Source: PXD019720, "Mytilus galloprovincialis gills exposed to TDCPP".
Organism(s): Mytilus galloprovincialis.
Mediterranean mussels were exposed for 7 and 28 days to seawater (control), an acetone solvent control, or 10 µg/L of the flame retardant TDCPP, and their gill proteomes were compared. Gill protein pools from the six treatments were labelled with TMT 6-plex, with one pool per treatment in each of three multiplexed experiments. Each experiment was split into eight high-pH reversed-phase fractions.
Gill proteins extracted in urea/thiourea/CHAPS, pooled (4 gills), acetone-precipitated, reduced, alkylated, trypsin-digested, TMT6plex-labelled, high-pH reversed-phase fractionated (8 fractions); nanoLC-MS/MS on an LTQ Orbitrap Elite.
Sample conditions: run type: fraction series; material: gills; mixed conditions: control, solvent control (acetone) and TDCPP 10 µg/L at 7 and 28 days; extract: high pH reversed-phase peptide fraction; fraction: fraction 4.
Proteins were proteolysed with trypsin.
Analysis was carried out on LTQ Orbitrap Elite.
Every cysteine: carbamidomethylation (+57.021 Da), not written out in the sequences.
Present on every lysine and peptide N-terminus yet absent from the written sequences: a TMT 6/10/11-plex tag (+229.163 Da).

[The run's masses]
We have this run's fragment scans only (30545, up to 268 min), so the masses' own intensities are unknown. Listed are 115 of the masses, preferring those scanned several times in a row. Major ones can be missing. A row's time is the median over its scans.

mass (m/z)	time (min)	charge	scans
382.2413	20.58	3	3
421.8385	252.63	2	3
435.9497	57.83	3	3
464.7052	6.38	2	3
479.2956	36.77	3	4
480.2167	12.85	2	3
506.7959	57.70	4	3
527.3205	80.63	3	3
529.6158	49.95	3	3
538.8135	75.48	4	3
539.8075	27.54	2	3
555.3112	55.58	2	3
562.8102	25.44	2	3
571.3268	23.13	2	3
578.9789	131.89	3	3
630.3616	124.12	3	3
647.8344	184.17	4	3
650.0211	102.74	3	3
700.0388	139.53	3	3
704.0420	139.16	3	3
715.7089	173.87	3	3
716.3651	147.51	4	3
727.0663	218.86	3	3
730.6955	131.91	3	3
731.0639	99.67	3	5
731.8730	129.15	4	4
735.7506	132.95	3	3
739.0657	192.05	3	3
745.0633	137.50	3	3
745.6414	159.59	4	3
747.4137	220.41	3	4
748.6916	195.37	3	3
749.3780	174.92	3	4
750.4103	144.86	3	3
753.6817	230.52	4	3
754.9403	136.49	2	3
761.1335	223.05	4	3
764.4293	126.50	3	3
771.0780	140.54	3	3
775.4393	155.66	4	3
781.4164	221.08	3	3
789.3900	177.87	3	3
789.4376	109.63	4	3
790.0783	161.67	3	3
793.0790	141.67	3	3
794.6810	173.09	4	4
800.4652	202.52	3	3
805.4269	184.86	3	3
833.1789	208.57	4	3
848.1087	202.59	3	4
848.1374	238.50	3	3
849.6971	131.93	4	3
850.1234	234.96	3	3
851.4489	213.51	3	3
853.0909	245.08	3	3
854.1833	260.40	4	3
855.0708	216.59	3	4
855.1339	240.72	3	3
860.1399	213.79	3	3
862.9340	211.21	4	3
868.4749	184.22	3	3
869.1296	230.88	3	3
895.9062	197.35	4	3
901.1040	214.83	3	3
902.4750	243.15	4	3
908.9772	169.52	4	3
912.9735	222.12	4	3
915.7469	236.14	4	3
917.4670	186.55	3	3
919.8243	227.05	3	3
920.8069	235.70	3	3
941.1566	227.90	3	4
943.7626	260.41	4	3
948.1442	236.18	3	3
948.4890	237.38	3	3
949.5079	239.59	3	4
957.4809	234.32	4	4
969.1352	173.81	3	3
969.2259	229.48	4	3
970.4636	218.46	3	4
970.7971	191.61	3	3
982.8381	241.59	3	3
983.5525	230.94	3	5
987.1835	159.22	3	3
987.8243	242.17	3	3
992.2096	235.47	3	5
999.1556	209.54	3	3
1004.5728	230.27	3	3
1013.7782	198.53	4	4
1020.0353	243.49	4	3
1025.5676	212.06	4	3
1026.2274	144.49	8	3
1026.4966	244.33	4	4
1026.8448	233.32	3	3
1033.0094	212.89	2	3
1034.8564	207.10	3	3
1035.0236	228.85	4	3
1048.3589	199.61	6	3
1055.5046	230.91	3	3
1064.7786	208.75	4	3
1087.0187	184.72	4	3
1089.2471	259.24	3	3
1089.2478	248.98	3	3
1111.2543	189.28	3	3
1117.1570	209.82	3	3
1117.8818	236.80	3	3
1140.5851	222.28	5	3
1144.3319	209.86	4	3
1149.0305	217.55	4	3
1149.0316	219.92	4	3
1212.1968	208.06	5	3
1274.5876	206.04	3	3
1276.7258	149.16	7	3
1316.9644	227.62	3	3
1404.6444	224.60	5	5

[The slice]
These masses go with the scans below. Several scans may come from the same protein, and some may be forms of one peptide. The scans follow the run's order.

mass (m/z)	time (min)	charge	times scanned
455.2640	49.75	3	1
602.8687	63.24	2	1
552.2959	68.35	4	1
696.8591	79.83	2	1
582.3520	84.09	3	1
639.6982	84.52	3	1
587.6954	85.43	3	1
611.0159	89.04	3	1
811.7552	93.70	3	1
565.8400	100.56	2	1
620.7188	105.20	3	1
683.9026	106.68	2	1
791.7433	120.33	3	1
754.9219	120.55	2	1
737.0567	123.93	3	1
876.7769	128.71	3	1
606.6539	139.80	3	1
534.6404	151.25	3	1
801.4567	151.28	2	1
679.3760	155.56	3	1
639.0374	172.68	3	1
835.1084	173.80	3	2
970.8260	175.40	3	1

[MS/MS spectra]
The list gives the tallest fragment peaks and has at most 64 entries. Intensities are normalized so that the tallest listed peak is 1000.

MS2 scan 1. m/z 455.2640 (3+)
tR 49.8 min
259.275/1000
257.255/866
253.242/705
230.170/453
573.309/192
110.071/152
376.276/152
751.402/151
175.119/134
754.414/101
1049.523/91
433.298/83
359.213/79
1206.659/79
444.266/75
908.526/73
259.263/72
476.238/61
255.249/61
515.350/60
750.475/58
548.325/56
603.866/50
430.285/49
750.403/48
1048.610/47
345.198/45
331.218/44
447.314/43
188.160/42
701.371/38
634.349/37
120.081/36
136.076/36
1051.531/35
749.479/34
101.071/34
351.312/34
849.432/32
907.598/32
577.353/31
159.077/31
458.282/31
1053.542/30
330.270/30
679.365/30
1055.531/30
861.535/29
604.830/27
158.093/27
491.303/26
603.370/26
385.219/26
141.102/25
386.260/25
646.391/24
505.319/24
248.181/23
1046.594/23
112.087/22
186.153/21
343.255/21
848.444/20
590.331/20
Assigned peaks: 101.071 (Q immonium), 112.087 (R-NH3 immonium), 158.093 (y1-NH3), 175.119 (y1), 230.170 (intact tag), 331.218 (a1), 359.213 (b1), 430.285 (a2), 458.282 (b2), 515.350 (y2-NH3), 573.309 (b3), 646.391 (y3-NH3), 701.371 (b4)
Putative peptide: EVDQMKR (70%)

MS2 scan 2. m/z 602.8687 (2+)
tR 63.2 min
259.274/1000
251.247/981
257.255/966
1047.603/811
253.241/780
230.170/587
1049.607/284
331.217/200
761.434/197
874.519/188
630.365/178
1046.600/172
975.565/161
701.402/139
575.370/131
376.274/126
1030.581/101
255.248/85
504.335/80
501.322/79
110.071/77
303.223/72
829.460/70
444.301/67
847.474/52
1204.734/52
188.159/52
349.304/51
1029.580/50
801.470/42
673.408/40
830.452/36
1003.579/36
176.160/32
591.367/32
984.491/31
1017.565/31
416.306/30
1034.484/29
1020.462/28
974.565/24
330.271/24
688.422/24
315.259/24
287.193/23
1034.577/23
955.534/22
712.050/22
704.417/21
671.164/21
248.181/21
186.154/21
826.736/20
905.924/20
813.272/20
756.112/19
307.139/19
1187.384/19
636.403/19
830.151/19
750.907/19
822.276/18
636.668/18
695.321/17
Assigned peaks: 230.170 (intact tag), 303.223 (a1), 331.217 (b1), 376.274 (y1), 416.306 (a2), 444.301 (b2), 501.322 (b3), 504.335 (y2), 575.370 (y3), 630.365 (b4), 673.408 (a5), 701.402 (b5), 704.417 (y4), 761.434 (y5), 801.470 (a6), 829.460 (b6), 874.519 (y6), 1204.734 (p)
Putative peptide: TLGEAQK (99%)

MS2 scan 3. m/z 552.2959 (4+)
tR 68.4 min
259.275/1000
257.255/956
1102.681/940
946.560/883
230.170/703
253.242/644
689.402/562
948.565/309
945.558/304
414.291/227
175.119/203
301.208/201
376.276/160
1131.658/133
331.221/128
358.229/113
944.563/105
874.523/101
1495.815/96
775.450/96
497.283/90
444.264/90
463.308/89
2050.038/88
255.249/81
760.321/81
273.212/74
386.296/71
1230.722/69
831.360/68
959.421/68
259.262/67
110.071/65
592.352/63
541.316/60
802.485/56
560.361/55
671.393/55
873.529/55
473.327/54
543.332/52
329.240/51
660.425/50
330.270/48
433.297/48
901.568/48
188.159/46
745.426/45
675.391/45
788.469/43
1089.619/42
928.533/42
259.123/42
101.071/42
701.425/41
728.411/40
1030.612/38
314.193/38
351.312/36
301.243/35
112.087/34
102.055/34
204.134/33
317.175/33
Assigned peaks: 101.071 (Q immonium), 102.055 (E immonium), 112.087 (R-NH3 immonium), 175.119 (y1), 230.170 (intact tag), 314.193 (y2-NH3), 331.221 (y2), 358.229 (b1), 760.321 (y6-NH3), 831.360 (y7-NH3), 901.568 (b3), 959.421 (y8-NH3), 1030.612 (b4), 1131.658 (b5), 1230.722 (b6)
Putative peptide: QWKETVQASDEDRR (90%)

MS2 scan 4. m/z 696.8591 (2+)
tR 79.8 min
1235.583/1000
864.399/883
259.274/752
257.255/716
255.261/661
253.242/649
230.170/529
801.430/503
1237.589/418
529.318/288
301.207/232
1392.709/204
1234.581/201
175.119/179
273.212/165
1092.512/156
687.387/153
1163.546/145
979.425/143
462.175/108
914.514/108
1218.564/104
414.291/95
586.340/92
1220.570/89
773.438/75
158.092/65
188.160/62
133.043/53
Assigned peaks: 133.043 (C(cam) immonium), 158.092 (y1-NH3), 175.119 (y1), 230.170 (intact tag), 273.212 (a1), 301.207 (b1), 414.291 (b2), 462.175 (y4-NH3), 529.318 (b3), 586.340 (b4), 687.387 (b5), 773.438 (a6), 801.430 (b6), 864.399 (y8), 914.514 (b7), 979.425 (y9), 1092.512 (y10), 1392.709 (p)
Putative peptide: ALDGTNLCGSR (99%)

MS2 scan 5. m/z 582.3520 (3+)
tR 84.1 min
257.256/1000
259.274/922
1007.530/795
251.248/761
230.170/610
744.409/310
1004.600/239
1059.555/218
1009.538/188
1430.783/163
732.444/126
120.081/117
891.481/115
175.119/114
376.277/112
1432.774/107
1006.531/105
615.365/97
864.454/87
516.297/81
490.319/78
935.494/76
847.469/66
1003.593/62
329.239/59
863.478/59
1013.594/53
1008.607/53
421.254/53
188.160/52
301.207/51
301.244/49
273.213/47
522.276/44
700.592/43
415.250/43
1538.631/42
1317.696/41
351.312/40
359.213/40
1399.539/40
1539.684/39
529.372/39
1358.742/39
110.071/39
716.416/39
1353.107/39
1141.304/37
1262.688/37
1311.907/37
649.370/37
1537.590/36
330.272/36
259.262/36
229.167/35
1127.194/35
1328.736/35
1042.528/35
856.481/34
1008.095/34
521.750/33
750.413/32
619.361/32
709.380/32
Assigned peaks: 230.170 (intact tag), 301.244 (a1), 329.239 (b1), 376.277 (y1), 490.319 (y2), 619.361 (y3), 732.444 (y4), 847.469 (y5), 1013.594 (b5), 1042.528 (y7-NH3), 1059.555 (y7)
Putative peptide: VKPDDLENK (90%)

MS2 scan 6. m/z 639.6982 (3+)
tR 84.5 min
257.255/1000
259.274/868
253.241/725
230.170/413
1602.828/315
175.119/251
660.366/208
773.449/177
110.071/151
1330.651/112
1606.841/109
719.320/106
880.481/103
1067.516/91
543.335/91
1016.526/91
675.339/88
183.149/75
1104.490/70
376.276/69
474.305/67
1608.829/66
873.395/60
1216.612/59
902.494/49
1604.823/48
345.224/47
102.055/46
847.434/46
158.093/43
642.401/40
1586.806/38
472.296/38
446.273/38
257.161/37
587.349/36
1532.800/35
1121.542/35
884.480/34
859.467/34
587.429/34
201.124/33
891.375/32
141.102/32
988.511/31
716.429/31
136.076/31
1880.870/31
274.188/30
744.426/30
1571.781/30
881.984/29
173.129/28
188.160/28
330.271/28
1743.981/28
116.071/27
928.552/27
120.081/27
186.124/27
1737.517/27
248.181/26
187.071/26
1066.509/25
Assigned peaks: 102.055 (E immonium), 158.093 (y1-NH3), 175.119 (y1), 230.170 (intact tag), 257.161 (y2-NH3), 274.188 (y2), 474.305 (y4), 587.429 (b1), 660.366 (y6), 773.449 (y7), 884.480 (y8-H2O), 902.494 (y8), 1016.526 (y9), 1216.612 (y11), 1330.651 (y12)
Putative peptide: KNAENELGEVTVR (99%)
Further peaks fit a co-eluting peptide: VDCDPGMVHASGDGLR (3+, m/z 638.97): 345.224 (y3), 675.339 (y7), 719.320 (b4), 873.395 (b6)

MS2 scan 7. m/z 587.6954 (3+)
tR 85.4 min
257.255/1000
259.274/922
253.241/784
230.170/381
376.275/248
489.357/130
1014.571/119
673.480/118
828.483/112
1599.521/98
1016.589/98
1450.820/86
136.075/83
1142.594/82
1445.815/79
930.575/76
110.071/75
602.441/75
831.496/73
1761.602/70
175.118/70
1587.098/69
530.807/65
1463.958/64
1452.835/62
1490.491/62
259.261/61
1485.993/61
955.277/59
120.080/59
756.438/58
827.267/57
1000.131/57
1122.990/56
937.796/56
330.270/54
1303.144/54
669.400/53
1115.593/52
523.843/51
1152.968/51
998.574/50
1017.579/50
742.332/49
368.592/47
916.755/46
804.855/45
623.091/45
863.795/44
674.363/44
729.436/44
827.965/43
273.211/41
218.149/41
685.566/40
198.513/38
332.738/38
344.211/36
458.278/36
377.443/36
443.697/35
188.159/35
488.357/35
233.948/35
Assigned peaks: 230.170 (intact tag), 376.275 (y1), 489.357 (y2), 602.441 (y3), 673.480 (y4), 831.496 (b3), 930.575 (y6), 1142.594 (b6-NH3)
Putative peptide: KEDEQALIK (80%)

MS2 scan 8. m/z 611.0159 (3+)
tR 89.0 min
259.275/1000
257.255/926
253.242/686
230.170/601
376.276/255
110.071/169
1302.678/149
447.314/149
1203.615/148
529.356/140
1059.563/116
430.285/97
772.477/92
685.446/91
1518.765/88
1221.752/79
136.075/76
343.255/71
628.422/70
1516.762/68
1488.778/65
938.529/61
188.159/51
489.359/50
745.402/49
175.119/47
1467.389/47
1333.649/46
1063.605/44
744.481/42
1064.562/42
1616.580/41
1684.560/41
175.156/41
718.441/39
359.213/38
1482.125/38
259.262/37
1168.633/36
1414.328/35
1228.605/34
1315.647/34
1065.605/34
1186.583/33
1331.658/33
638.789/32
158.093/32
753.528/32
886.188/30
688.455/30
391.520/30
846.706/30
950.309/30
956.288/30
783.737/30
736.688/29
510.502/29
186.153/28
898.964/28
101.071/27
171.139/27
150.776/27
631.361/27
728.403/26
Assigned peaks: 230.170 (intact tag), 343.255 (b1), 376.276 (y1), 430.285 (b2), 447.314 (y2), 529.356 (b3), 628.422 (b4), 685.446 (b5), 718.441 (y4), 744.481 (a6), 772.477 (b6), 1059.563 (y7), 1186.583 (y9-NH3), 1203.615 (y9), 1302.678 (y10), 1488.778 (y12)
Putative peptide: LSVVGSPEDDRAK (98%)

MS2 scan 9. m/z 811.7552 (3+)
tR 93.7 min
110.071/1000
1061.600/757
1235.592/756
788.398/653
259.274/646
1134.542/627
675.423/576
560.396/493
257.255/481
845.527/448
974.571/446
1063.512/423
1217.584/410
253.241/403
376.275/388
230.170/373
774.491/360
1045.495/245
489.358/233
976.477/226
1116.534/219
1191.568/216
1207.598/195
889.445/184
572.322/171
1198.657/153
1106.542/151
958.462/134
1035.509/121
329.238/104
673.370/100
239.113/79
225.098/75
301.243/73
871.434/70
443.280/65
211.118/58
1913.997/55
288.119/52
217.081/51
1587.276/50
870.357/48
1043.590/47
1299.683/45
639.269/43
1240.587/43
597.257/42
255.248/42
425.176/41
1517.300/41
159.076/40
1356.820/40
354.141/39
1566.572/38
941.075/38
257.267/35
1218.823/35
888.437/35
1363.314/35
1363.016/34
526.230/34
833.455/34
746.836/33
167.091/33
Assigned peaks: 110.071 (H immonium), 159.076 (internal SA), 211.118 (internal TH-CO), 217.081 (internal TD), 225.098 (internal HS), 230.170 (intact tag), 239.113 (internal TH), 288.119 (internal SEA), 301.243 (a1), 329.238 (b1), 354.141 (internal HSE), 376.275 (y1), 425.176 (internal HSEA), 443.280 (b2), 489.358 (y2), 560.396 (y3), 572.322 (b3), 673.370 (b4), 675.423 (y4), 774.491 (y5), 788.398 (b5), 845.527 (y6), 871.434 (b6-H2O), 889.445 (b6), 958.462 (b7-H2O), 974.571 (y7), 976.477 (b7), 1035.509 (a8), 1043.590 (y8-H2O), 1045.495 (b8-H2O), 1061.600 (y8), 1063.512 (b8), 1106.542 (a9), 1116.534 (b9-H2O), 1134.542 (b9), 1198.657 (y9), 1207.598 (a10), 1217.584 (b10-H2O), 1235.592 (b10)
Putative peptide: VNETDTSSATHSEAVDALK (99%)

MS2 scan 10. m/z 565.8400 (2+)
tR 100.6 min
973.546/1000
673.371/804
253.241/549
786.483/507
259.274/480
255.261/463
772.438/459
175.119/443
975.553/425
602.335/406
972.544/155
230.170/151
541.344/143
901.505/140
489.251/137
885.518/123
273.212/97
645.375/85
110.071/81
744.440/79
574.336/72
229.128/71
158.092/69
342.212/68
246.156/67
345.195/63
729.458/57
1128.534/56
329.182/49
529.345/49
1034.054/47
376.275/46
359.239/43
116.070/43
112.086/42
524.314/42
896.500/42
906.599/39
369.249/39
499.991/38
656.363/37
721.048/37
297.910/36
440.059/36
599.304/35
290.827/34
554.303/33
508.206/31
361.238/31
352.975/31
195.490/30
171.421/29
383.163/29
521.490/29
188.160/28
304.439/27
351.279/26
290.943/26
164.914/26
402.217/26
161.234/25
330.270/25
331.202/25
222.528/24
Assigned peaks: 112.086 (R-NH3 immonium), 158.092 (y1-NH3), 175.119 (y1), 229.128 (y2-NH3), 230.170 (intact tag), 246.156 (y2), 329.182 (internal GSLA), 342.212 (y3-NH3), 345.195 (b1), 359.239 (y3), 402.217 (b2), 489.251 (b3), 529.345 (y5), 574.336 (a4), 602.335 (b4), 645.375 (a5), 673.371 (b5), 729.458 (y7), 744.440 (a6), 772.438 (b6), 786.483 (y8), 885.518 (b7)
Putative peptide: DGSLAVLAR (99%)

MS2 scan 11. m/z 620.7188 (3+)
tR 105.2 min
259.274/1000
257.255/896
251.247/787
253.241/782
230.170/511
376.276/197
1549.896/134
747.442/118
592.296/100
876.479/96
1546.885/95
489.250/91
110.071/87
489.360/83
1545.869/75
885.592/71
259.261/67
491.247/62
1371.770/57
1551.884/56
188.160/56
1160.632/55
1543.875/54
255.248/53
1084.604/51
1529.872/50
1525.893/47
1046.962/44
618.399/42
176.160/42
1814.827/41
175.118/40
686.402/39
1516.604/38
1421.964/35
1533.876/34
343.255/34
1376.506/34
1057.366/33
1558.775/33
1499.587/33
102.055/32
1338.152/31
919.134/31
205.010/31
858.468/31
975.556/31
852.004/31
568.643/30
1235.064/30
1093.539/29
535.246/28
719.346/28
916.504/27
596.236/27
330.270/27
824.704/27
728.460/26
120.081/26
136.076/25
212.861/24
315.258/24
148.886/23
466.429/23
Assigned peaks: 102.055 (E immonium), 230.170 (intact tag), 315.258 (a1), 343.255 (b1), 376.276 (y1), 489.360 (y2), 618.399 (y3), 686.402 (b8++), 747.442 (y4), 858.468 (y5-H2O), 876.479 (y5), 885.592 (b4), 975.556 (y6), 1160.632 (y8), 1371.770 (b8)
Putative peptide: IKGQVEEELK (90%)

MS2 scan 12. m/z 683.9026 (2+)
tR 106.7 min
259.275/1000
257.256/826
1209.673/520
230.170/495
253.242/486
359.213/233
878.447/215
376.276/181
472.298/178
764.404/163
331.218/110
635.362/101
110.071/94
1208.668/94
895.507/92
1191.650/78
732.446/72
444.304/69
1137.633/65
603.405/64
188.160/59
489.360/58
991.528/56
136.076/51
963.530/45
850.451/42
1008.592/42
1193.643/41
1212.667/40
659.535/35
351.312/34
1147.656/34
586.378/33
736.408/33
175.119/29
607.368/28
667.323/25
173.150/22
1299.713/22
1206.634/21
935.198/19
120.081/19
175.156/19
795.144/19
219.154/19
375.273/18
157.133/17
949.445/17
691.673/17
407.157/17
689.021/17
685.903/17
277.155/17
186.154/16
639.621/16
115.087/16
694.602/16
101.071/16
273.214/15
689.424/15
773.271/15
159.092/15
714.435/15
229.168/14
Assigned peaks: 136.076 (Y immonium), 230.170 (intact tag), 331.218 (a1), 359.213 (b1), 376.276 (y1), 407.157 (internal YEN), 444.304 (a2), 472.298 (b2), 489.360 (y2), 586.378 (y3-NH3), 603.405 (y3), 607.368 (a3), 635.362 (b3), 714.435 (y4-H2O), 732.446 (y4), 736.408 (a4), 764.404 (b4), 850.451 (a5), 878.447 (b5), 895.507 (y5), 963.530 (a6), 991.528 (b6), 1008.592 (y6)
Putative peptide: ELYENIK (98%)

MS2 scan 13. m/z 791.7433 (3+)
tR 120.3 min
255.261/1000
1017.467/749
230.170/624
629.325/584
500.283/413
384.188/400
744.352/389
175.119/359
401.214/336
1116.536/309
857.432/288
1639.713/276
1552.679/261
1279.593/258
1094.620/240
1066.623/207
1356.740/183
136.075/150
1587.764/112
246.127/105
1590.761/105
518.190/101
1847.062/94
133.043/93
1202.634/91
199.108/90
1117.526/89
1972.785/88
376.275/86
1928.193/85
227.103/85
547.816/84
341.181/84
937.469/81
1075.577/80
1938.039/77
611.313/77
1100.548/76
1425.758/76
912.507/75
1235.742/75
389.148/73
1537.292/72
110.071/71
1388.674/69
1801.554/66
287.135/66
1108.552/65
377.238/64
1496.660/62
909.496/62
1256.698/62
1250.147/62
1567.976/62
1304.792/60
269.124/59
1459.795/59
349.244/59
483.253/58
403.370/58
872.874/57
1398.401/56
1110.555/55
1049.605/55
Assigned peaks: 133.043 (C(cam) immonium), 136.075 (Y immonium), 175.119 (y1), 199.108 (internal PE-CO), 227.103 (internal PE), 230.170 (intact tag), 287.135 (y2-NH3), 349.244 (a1), 377.238 (b1), 384.188 (y3-NH3), 389.148 (internal CID), 401.214 (y3), 483.253 (y4-NH3), 500.283 (y4), 518.190 (internal CIDE), 547.816 (b6++), 611.313 (y5-H2O), 629.325 (y5), 744.352 (y6), 857.432 (y7), 937.469 (b12++), 1017.467 (y8), 1066.623 (a6), 1094.620 (b6), 1116.536 (y9), 1279.593 (y10), 1356.740 (b8), 1552.679 (y13), 1639.713 (y14)
Putative peptide: FKSGSEYVCIDEVPER (99%)

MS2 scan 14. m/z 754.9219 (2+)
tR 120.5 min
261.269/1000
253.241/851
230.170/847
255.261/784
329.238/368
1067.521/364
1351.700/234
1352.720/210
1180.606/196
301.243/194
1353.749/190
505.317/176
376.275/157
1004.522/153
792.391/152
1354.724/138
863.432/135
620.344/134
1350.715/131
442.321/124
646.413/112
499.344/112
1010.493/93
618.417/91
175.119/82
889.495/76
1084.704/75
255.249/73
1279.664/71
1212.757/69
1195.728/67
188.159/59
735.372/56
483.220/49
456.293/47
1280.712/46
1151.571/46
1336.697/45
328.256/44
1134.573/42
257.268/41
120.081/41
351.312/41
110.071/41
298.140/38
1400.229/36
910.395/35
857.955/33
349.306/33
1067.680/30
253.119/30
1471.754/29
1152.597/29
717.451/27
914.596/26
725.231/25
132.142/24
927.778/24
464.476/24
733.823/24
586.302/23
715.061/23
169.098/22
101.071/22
Assigned peaks: 120.081 (F immonium), 230.170 (intact tag), 301.243 (a1), 329.238 (b1), 376.275 (y1), 442.321 (b2), 499.344 (b3), 505.317 (y2), 618.417 (a4), 620.344 (y3), 646.413 (b4), 717.451 (b5), 735.372 (y4), 792.391 (y5), 863.432 (y6), 889.495 (b7), 1004.522 (b8), 1010.493 (y7), 1067.521 (y8), 1180.606 (y9)
Putative peptide: VIGFAGDDEK (99%)

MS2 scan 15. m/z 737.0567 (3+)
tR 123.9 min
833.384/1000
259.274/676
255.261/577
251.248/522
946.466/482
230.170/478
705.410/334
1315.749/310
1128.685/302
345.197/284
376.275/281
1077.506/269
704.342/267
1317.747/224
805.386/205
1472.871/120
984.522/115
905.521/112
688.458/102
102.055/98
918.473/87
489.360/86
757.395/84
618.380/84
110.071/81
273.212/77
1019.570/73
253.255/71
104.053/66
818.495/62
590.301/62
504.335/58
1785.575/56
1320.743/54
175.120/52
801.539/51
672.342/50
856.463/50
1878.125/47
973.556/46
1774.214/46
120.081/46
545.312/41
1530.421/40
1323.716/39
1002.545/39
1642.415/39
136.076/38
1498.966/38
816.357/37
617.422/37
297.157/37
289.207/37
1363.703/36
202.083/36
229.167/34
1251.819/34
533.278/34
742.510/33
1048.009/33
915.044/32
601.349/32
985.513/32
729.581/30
Assigned peaks: 102.055 (E immonium), 104.053 (M immonium), 202.083 (internal NS), 230.170 (intact tag), 345.197 (b1), 376.275 (y1), 504.335 (y2), 533.278 (b3), 590.301 (b4), 601.349 (y3-NH3), 618.380 (y3), 704.342 (b5), 705.410 (y4), 805.386 (a6), 816.357 (b6-NH3), 818.495 (y5), 833.384 (b6), 905.521 (y6), 918.473 (a7), 946.466 (b7), 1002.545 (y7-NH3), 1019.570 (y7), 1077.506 (b8)
Putative peptide: DTSGNEIMINSISNQK (99%)

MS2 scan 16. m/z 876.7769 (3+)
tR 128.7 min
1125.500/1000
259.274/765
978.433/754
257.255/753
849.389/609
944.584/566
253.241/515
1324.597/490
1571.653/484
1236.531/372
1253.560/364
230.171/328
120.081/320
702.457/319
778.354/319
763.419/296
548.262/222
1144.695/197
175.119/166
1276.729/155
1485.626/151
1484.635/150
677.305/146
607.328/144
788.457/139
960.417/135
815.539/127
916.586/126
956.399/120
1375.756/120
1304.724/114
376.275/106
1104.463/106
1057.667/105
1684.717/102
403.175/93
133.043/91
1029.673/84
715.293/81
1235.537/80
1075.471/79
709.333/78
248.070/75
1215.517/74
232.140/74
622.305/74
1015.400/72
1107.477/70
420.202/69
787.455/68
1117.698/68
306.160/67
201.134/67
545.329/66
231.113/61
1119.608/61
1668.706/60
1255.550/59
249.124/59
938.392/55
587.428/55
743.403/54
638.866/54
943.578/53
Assigned peaks: 120.081 (F immonium), 133.043 (C(cam) immonium), 175.119 (y1), 230.171 (intact tag), 248.070 (internal SC), 306.160 (y2), 403.175 (y3-NH3), 420.202 (y3), 548.262 (y4), 587.428 (b1), 677.305 (y5), 702.457 (b2), 778.354 (y6), 815.539 (b3), 849.389 (y7), 916.586 (a4), 944.584 (b4), 960.417 (y8-H2O), 978.433 (y8), 1029.673 (a5), 1057.667 (b5), 1125.500 (y9), 1144.695 (b6), 1235.537 (y10-H2O), 1236.531 (y10-NH3), 1253.560 (y10), 1276.729 (a7), 1304.724 (b7), 1324.597 (y11), 1375.756 (b8), 1484.635 (y12), 1485.626 (y12 iso1), 1571.653 (y13)
Putative peptide: KDLELSCAQFEATEQNMR (99%)

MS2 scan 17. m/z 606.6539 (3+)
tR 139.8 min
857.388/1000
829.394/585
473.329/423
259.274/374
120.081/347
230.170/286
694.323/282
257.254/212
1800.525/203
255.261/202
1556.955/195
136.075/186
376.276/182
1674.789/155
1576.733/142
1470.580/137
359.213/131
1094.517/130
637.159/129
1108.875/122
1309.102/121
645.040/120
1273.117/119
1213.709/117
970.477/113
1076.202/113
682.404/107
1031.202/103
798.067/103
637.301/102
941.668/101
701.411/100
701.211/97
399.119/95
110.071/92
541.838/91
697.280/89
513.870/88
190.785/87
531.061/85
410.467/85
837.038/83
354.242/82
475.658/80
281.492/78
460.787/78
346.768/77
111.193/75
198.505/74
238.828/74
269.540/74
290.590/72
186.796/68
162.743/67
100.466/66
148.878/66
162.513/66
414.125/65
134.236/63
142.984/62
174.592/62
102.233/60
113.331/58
Assigned peaks: 120.081 (F immonium), 136.075 (Y immonium), 230.170 (intact tag), 359.213 (b1), 376.276 (y1), 473.329 (y2), 637.301 (b3), 694.323 (b4), 701.411 (y5), 829.394 (a5), 857.388 (b5), 970.477 (b6)
Putative peptide: EYN[Deamidated]GYLFGGNPK (98%)

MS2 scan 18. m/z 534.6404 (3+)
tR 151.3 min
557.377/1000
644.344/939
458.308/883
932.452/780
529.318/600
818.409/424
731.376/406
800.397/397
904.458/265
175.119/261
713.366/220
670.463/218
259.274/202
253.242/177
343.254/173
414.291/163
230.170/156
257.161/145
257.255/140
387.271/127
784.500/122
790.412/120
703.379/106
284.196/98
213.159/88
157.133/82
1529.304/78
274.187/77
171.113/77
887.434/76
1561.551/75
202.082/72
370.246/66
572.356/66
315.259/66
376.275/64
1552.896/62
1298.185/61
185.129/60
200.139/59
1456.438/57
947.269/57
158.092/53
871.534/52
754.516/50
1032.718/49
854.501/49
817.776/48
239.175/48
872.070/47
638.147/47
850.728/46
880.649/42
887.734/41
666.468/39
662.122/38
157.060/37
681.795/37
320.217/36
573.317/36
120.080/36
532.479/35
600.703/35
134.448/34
Assigned peaks: 157.133 (internal AL-CO), 158.092 (y1-NH3), 171.113 (internal VA), 175.119 (y1), 185.129 (internal AL), 202.082 (internal SN), 213.159 (internal IV), 230.170 (intact tag), 257.161 (y2-NH3), 274.187 (y2), 284.196 (internal IVA), 315.259 (a1), 343.254 (b1), 370.246 (y3-NH3), 387.271 (y3), 414.291 (b2), 458.308 (y4), 529.318 (b3), 557.377 (y5), 644.344 (b4), 670.463 (y6), 703.379 (a5), 713.366 (b5-H2O), 731.376 (b5), 784.500 (y7), 790.412 (a6), 800.397 (b6-H2O), 818.409 (b6), 854.501 (y8-NH3), 871.534 (y8), 904.458 (a7), 932.452 (b7)
Putative peptide: LADDSSNIVALVR (99%)

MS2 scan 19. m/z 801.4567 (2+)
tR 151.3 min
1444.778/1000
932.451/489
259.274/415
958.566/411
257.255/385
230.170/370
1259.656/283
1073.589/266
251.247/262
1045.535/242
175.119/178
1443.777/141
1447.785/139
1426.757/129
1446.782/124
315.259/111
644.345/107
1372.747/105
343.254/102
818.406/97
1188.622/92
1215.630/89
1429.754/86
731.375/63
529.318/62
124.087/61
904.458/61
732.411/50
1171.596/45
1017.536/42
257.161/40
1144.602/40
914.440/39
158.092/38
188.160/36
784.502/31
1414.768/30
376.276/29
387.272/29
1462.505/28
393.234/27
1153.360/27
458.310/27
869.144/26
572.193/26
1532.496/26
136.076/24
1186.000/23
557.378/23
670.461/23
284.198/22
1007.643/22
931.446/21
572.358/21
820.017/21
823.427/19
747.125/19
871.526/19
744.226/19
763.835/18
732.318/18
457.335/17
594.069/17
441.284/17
The same neutral mass as scan 18, at another charge and at about the same time. Recurring here: that scan's b7, y1, y3, y4, y5, y6, y7 and y8.
Assigned peaks: 158.092 (y1-NH3), 175.119 (y1), 230.170 (intact tag), 257.161 (y2-NH3), 284.198 (internal IVA), 315.259 (a1), 343.254 (b1), 387.272 (y3), 441.284 (y4-NH3), 458.310 (y4), 529.318 (b3), 557.378 (y5), 644.345 (b4), 670.461 (y6), 731.375 (b5), 784.502 (y7), 818.406 (b6), 871.526 (y8), 904.458 (a7), 914.440 (b7-H2O), 932.451 (b7), 958.566 (y9), 1017.536 (a8), 1045.535 (b8), 1073.589 (y10), 1144.602 (b9), 1171.596 (y11-NH3), 1188.622 (y11), 1215.630 (b10), 1259.656 (y12)
Putative peptide: LADDSSNIVALVR (99%)

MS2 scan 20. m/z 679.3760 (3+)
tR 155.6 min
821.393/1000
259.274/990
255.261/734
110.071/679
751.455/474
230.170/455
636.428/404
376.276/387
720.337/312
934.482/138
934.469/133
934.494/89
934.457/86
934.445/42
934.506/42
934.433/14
Assigned peaks: 110.071 (H immonium), 230.170 (intact tag), 376.276 (y1), 636.428 (y3), 720.337 (b4), 751.455 (y4), 821.393 (b5), 934.469 (b6)
Putative peptide: MEETTILTHDFLK (99%)

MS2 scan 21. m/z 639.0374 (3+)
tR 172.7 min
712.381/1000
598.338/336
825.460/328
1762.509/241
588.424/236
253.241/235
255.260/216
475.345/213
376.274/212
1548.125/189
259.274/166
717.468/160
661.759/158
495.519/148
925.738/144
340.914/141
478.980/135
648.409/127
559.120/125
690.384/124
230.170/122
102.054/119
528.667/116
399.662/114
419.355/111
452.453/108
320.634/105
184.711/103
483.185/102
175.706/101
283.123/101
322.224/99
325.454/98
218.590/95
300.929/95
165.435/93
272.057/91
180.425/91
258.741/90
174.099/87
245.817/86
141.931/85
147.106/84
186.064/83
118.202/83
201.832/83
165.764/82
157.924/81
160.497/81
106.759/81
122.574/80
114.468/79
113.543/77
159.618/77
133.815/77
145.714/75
Assigned peaks: 102.054 (E immonium), 230.170 (intact tag), 376.274 (y1), 475.345 (y2), 588.424 (y3), 598.338 (b4), 712.381 (b5), 717.468 (y4), 825.460 (b6)
Putative peptide: APAENIMELELVK (99%)

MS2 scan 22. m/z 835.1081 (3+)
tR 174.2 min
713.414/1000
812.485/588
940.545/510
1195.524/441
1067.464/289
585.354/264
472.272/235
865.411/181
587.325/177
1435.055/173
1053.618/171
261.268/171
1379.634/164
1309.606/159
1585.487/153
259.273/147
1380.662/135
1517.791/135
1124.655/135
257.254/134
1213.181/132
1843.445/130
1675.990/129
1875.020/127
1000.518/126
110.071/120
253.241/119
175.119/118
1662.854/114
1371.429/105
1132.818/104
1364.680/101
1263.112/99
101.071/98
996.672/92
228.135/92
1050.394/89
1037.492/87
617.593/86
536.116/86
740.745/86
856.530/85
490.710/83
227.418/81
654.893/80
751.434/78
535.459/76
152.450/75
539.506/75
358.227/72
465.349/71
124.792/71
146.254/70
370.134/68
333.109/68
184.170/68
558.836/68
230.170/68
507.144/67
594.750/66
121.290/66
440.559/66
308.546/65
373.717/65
Assigned peaks: 101.071 (Q immonium), 175.119 (y1), 228.135 (internal NL), 230.170 (intact tag), 358.227 (b1), 472.272 (b2), 585.354 (b3), 587.325 (y5), 713.414 (b4), 812.485 (b5), 865.411 (y7), 940.545 (b6), 1053.618 (b7), 1067.464 (y9), 1124.655 (b8), 1195.524 (y10), 1379.634 (y12)
Putative peptide: QNLQVQLAAIQSDYDNLNAR (99%)

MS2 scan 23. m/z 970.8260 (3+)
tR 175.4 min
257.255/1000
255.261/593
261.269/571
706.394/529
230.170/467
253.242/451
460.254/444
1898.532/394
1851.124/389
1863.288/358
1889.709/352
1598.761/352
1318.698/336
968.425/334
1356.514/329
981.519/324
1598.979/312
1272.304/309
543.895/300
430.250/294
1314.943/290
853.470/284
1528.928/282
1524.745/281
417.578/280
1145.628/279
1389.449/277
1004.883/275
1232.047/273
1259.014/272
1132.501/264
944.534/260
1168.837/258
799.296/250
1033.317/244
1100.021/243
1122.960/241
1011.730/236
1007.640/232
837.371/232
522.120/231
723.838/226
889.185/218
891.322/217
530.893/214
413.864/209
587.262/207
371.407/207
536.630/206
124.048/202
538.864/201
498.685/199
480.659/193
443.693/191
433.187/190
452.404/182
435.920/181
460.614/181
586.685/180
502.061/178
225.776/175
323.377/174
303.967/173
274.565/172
Assigned peaks: 230.170 (intact tag), 430.250 (b2), 460.254 (y4), 706.394 (b4), 853.470 (b5), 968.425 (y8), 981.519 (b6)
Putative peptide: AEYLFQPDKLYDTEYDIGDR picked at isotope +1 (65%)

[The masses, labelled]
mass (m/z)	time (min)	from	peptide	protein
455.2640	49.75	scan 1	EVDQMKR (uncertain)	STE20-like kinase (A0A8B6CCH4), if the peptide is right
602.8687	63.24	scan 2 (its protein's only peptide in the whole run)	TLGEAQK	Uncharacterized protein (A0A8B6GT18) (rests on one peptide)
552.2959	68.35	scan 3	QWKETVQASDEDRR	Paramyosin (O96064)
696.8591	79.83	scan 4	ALDGTNLCGSR	Splicing factor, arginine/serine-rich 7 (A0A8B6DCD8)
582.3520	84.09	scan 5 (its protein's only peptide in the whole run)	VKPDDLENK	Cysteine sulfinic acid decarboxylase (A0A8B6FAM4) (rests on one peptide)
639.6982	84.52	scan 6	KNAENELGEVTVR	Paramyosin (O96064)
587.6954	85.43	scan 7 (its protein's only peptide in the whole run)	KEDEQALIK (uncertain)	Myosin V (A0A8B6FZZ0), if the peptide is right (rests on one peptide)
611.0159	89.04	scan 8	LSVVGSPEDDRAK	STE20-like kinase (A0A8B6CCH4)
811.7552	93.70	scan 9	VNETDTSSATHSEAVDALK	Disks large protein 1 (A0A8B6ENN7)
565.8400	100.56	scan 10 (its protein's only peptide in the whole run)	DGSLAVLAR	Death domain-containing protein (A0A8B6EY39) (rests on one peptide)
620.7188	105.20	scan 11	IKGQVEEELK	Protein HTATIP2 (A0A8B6GB52)
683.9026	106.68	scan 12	ELYENIK	Cysteine dioxygenase (A0A8B6HPZ2)
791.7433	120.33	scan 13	FKSGSEYVCIDEVPER	Short-chain collagen C4-like (A0A8B6DAM8)
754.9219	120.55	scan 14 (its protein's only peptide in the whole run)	VIGFAGDDEK	Prostaglandin reductase 1 (A0A8B6D491) (rests on one peptide)
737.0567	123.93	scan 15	DTSGNEIMINSISNQK	STE20-like kinase (A0A8B6CCH4)
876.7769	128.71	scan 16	KDLELSCAQFEATEQNMR	Paramyosin (O96064)
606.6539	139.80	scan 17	EYN[Deamidated]GYLFGGNPK	Short-chain collagen C4-like (A0A8B6DAM8)
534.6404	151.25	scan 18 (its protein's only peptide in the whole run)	LADDSSNIVALVR	Integrin beta (A0A8B6DS00) (rests on one peptide)
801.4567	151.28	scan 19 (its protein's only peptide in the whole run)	LADDSSNIVALVR	Integrin beta (A0A8B6DS00) (rests on one peptide)
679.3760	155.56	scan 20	MEETTILTHDFLK	Cysteine dioxygenase (A0A8B6HPZ2)
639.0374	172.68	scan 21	APAENIMELELVK	Disks large protein 1 (A0A8B6ENN7)
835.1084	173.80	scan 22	QNLQVQLAAIQSDYDNLNAR	Paramyosin (O96064)
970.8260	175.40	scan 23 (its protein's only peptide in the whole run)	AEYLFQPDKLYDTEYDIGDR picked at isotope +1 (uncertain)	Cysteine sulfinic acid decarboxylase (A0A8B6FAM4), if the peptide is right (rests on one peptide)

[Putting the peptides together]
- Scans 3, 6, 16 and 22: 4 peptides of Paramyosin (O96064). These scans cover residues 101-118, 252-271, 626-638 and 772-785 of its 864 residues.
- Scans 8 and 15: 2 peptides of STE20-like kinase (MGAL_10B065022, A0A8B6CCH4). These scans cover residues 719-734 and 1121-1133 of its 1271 residues. Scan 1 may belong here too.
- Scans 9 and 21: 2 peptides of Disks large protein 1 (MGAL_10B041582, A0A8B6ENN7). These scans cover residues 142-160 and 175-187 of its 791 residues.
- Scans 12 and 20: 2 peptides of Cysteine dioxygenase (MGAL_10B022145, A0A8B6HPZ2). These scans cover residues 121-133 and 223-229 of its 429 residues.
- Scans 13 and 17: 2 peptides of Short-chain collagen C4-like (MGAL_10B064882, A0A8B6DAM8). These scans cover residues 166-193 of its 235 residues.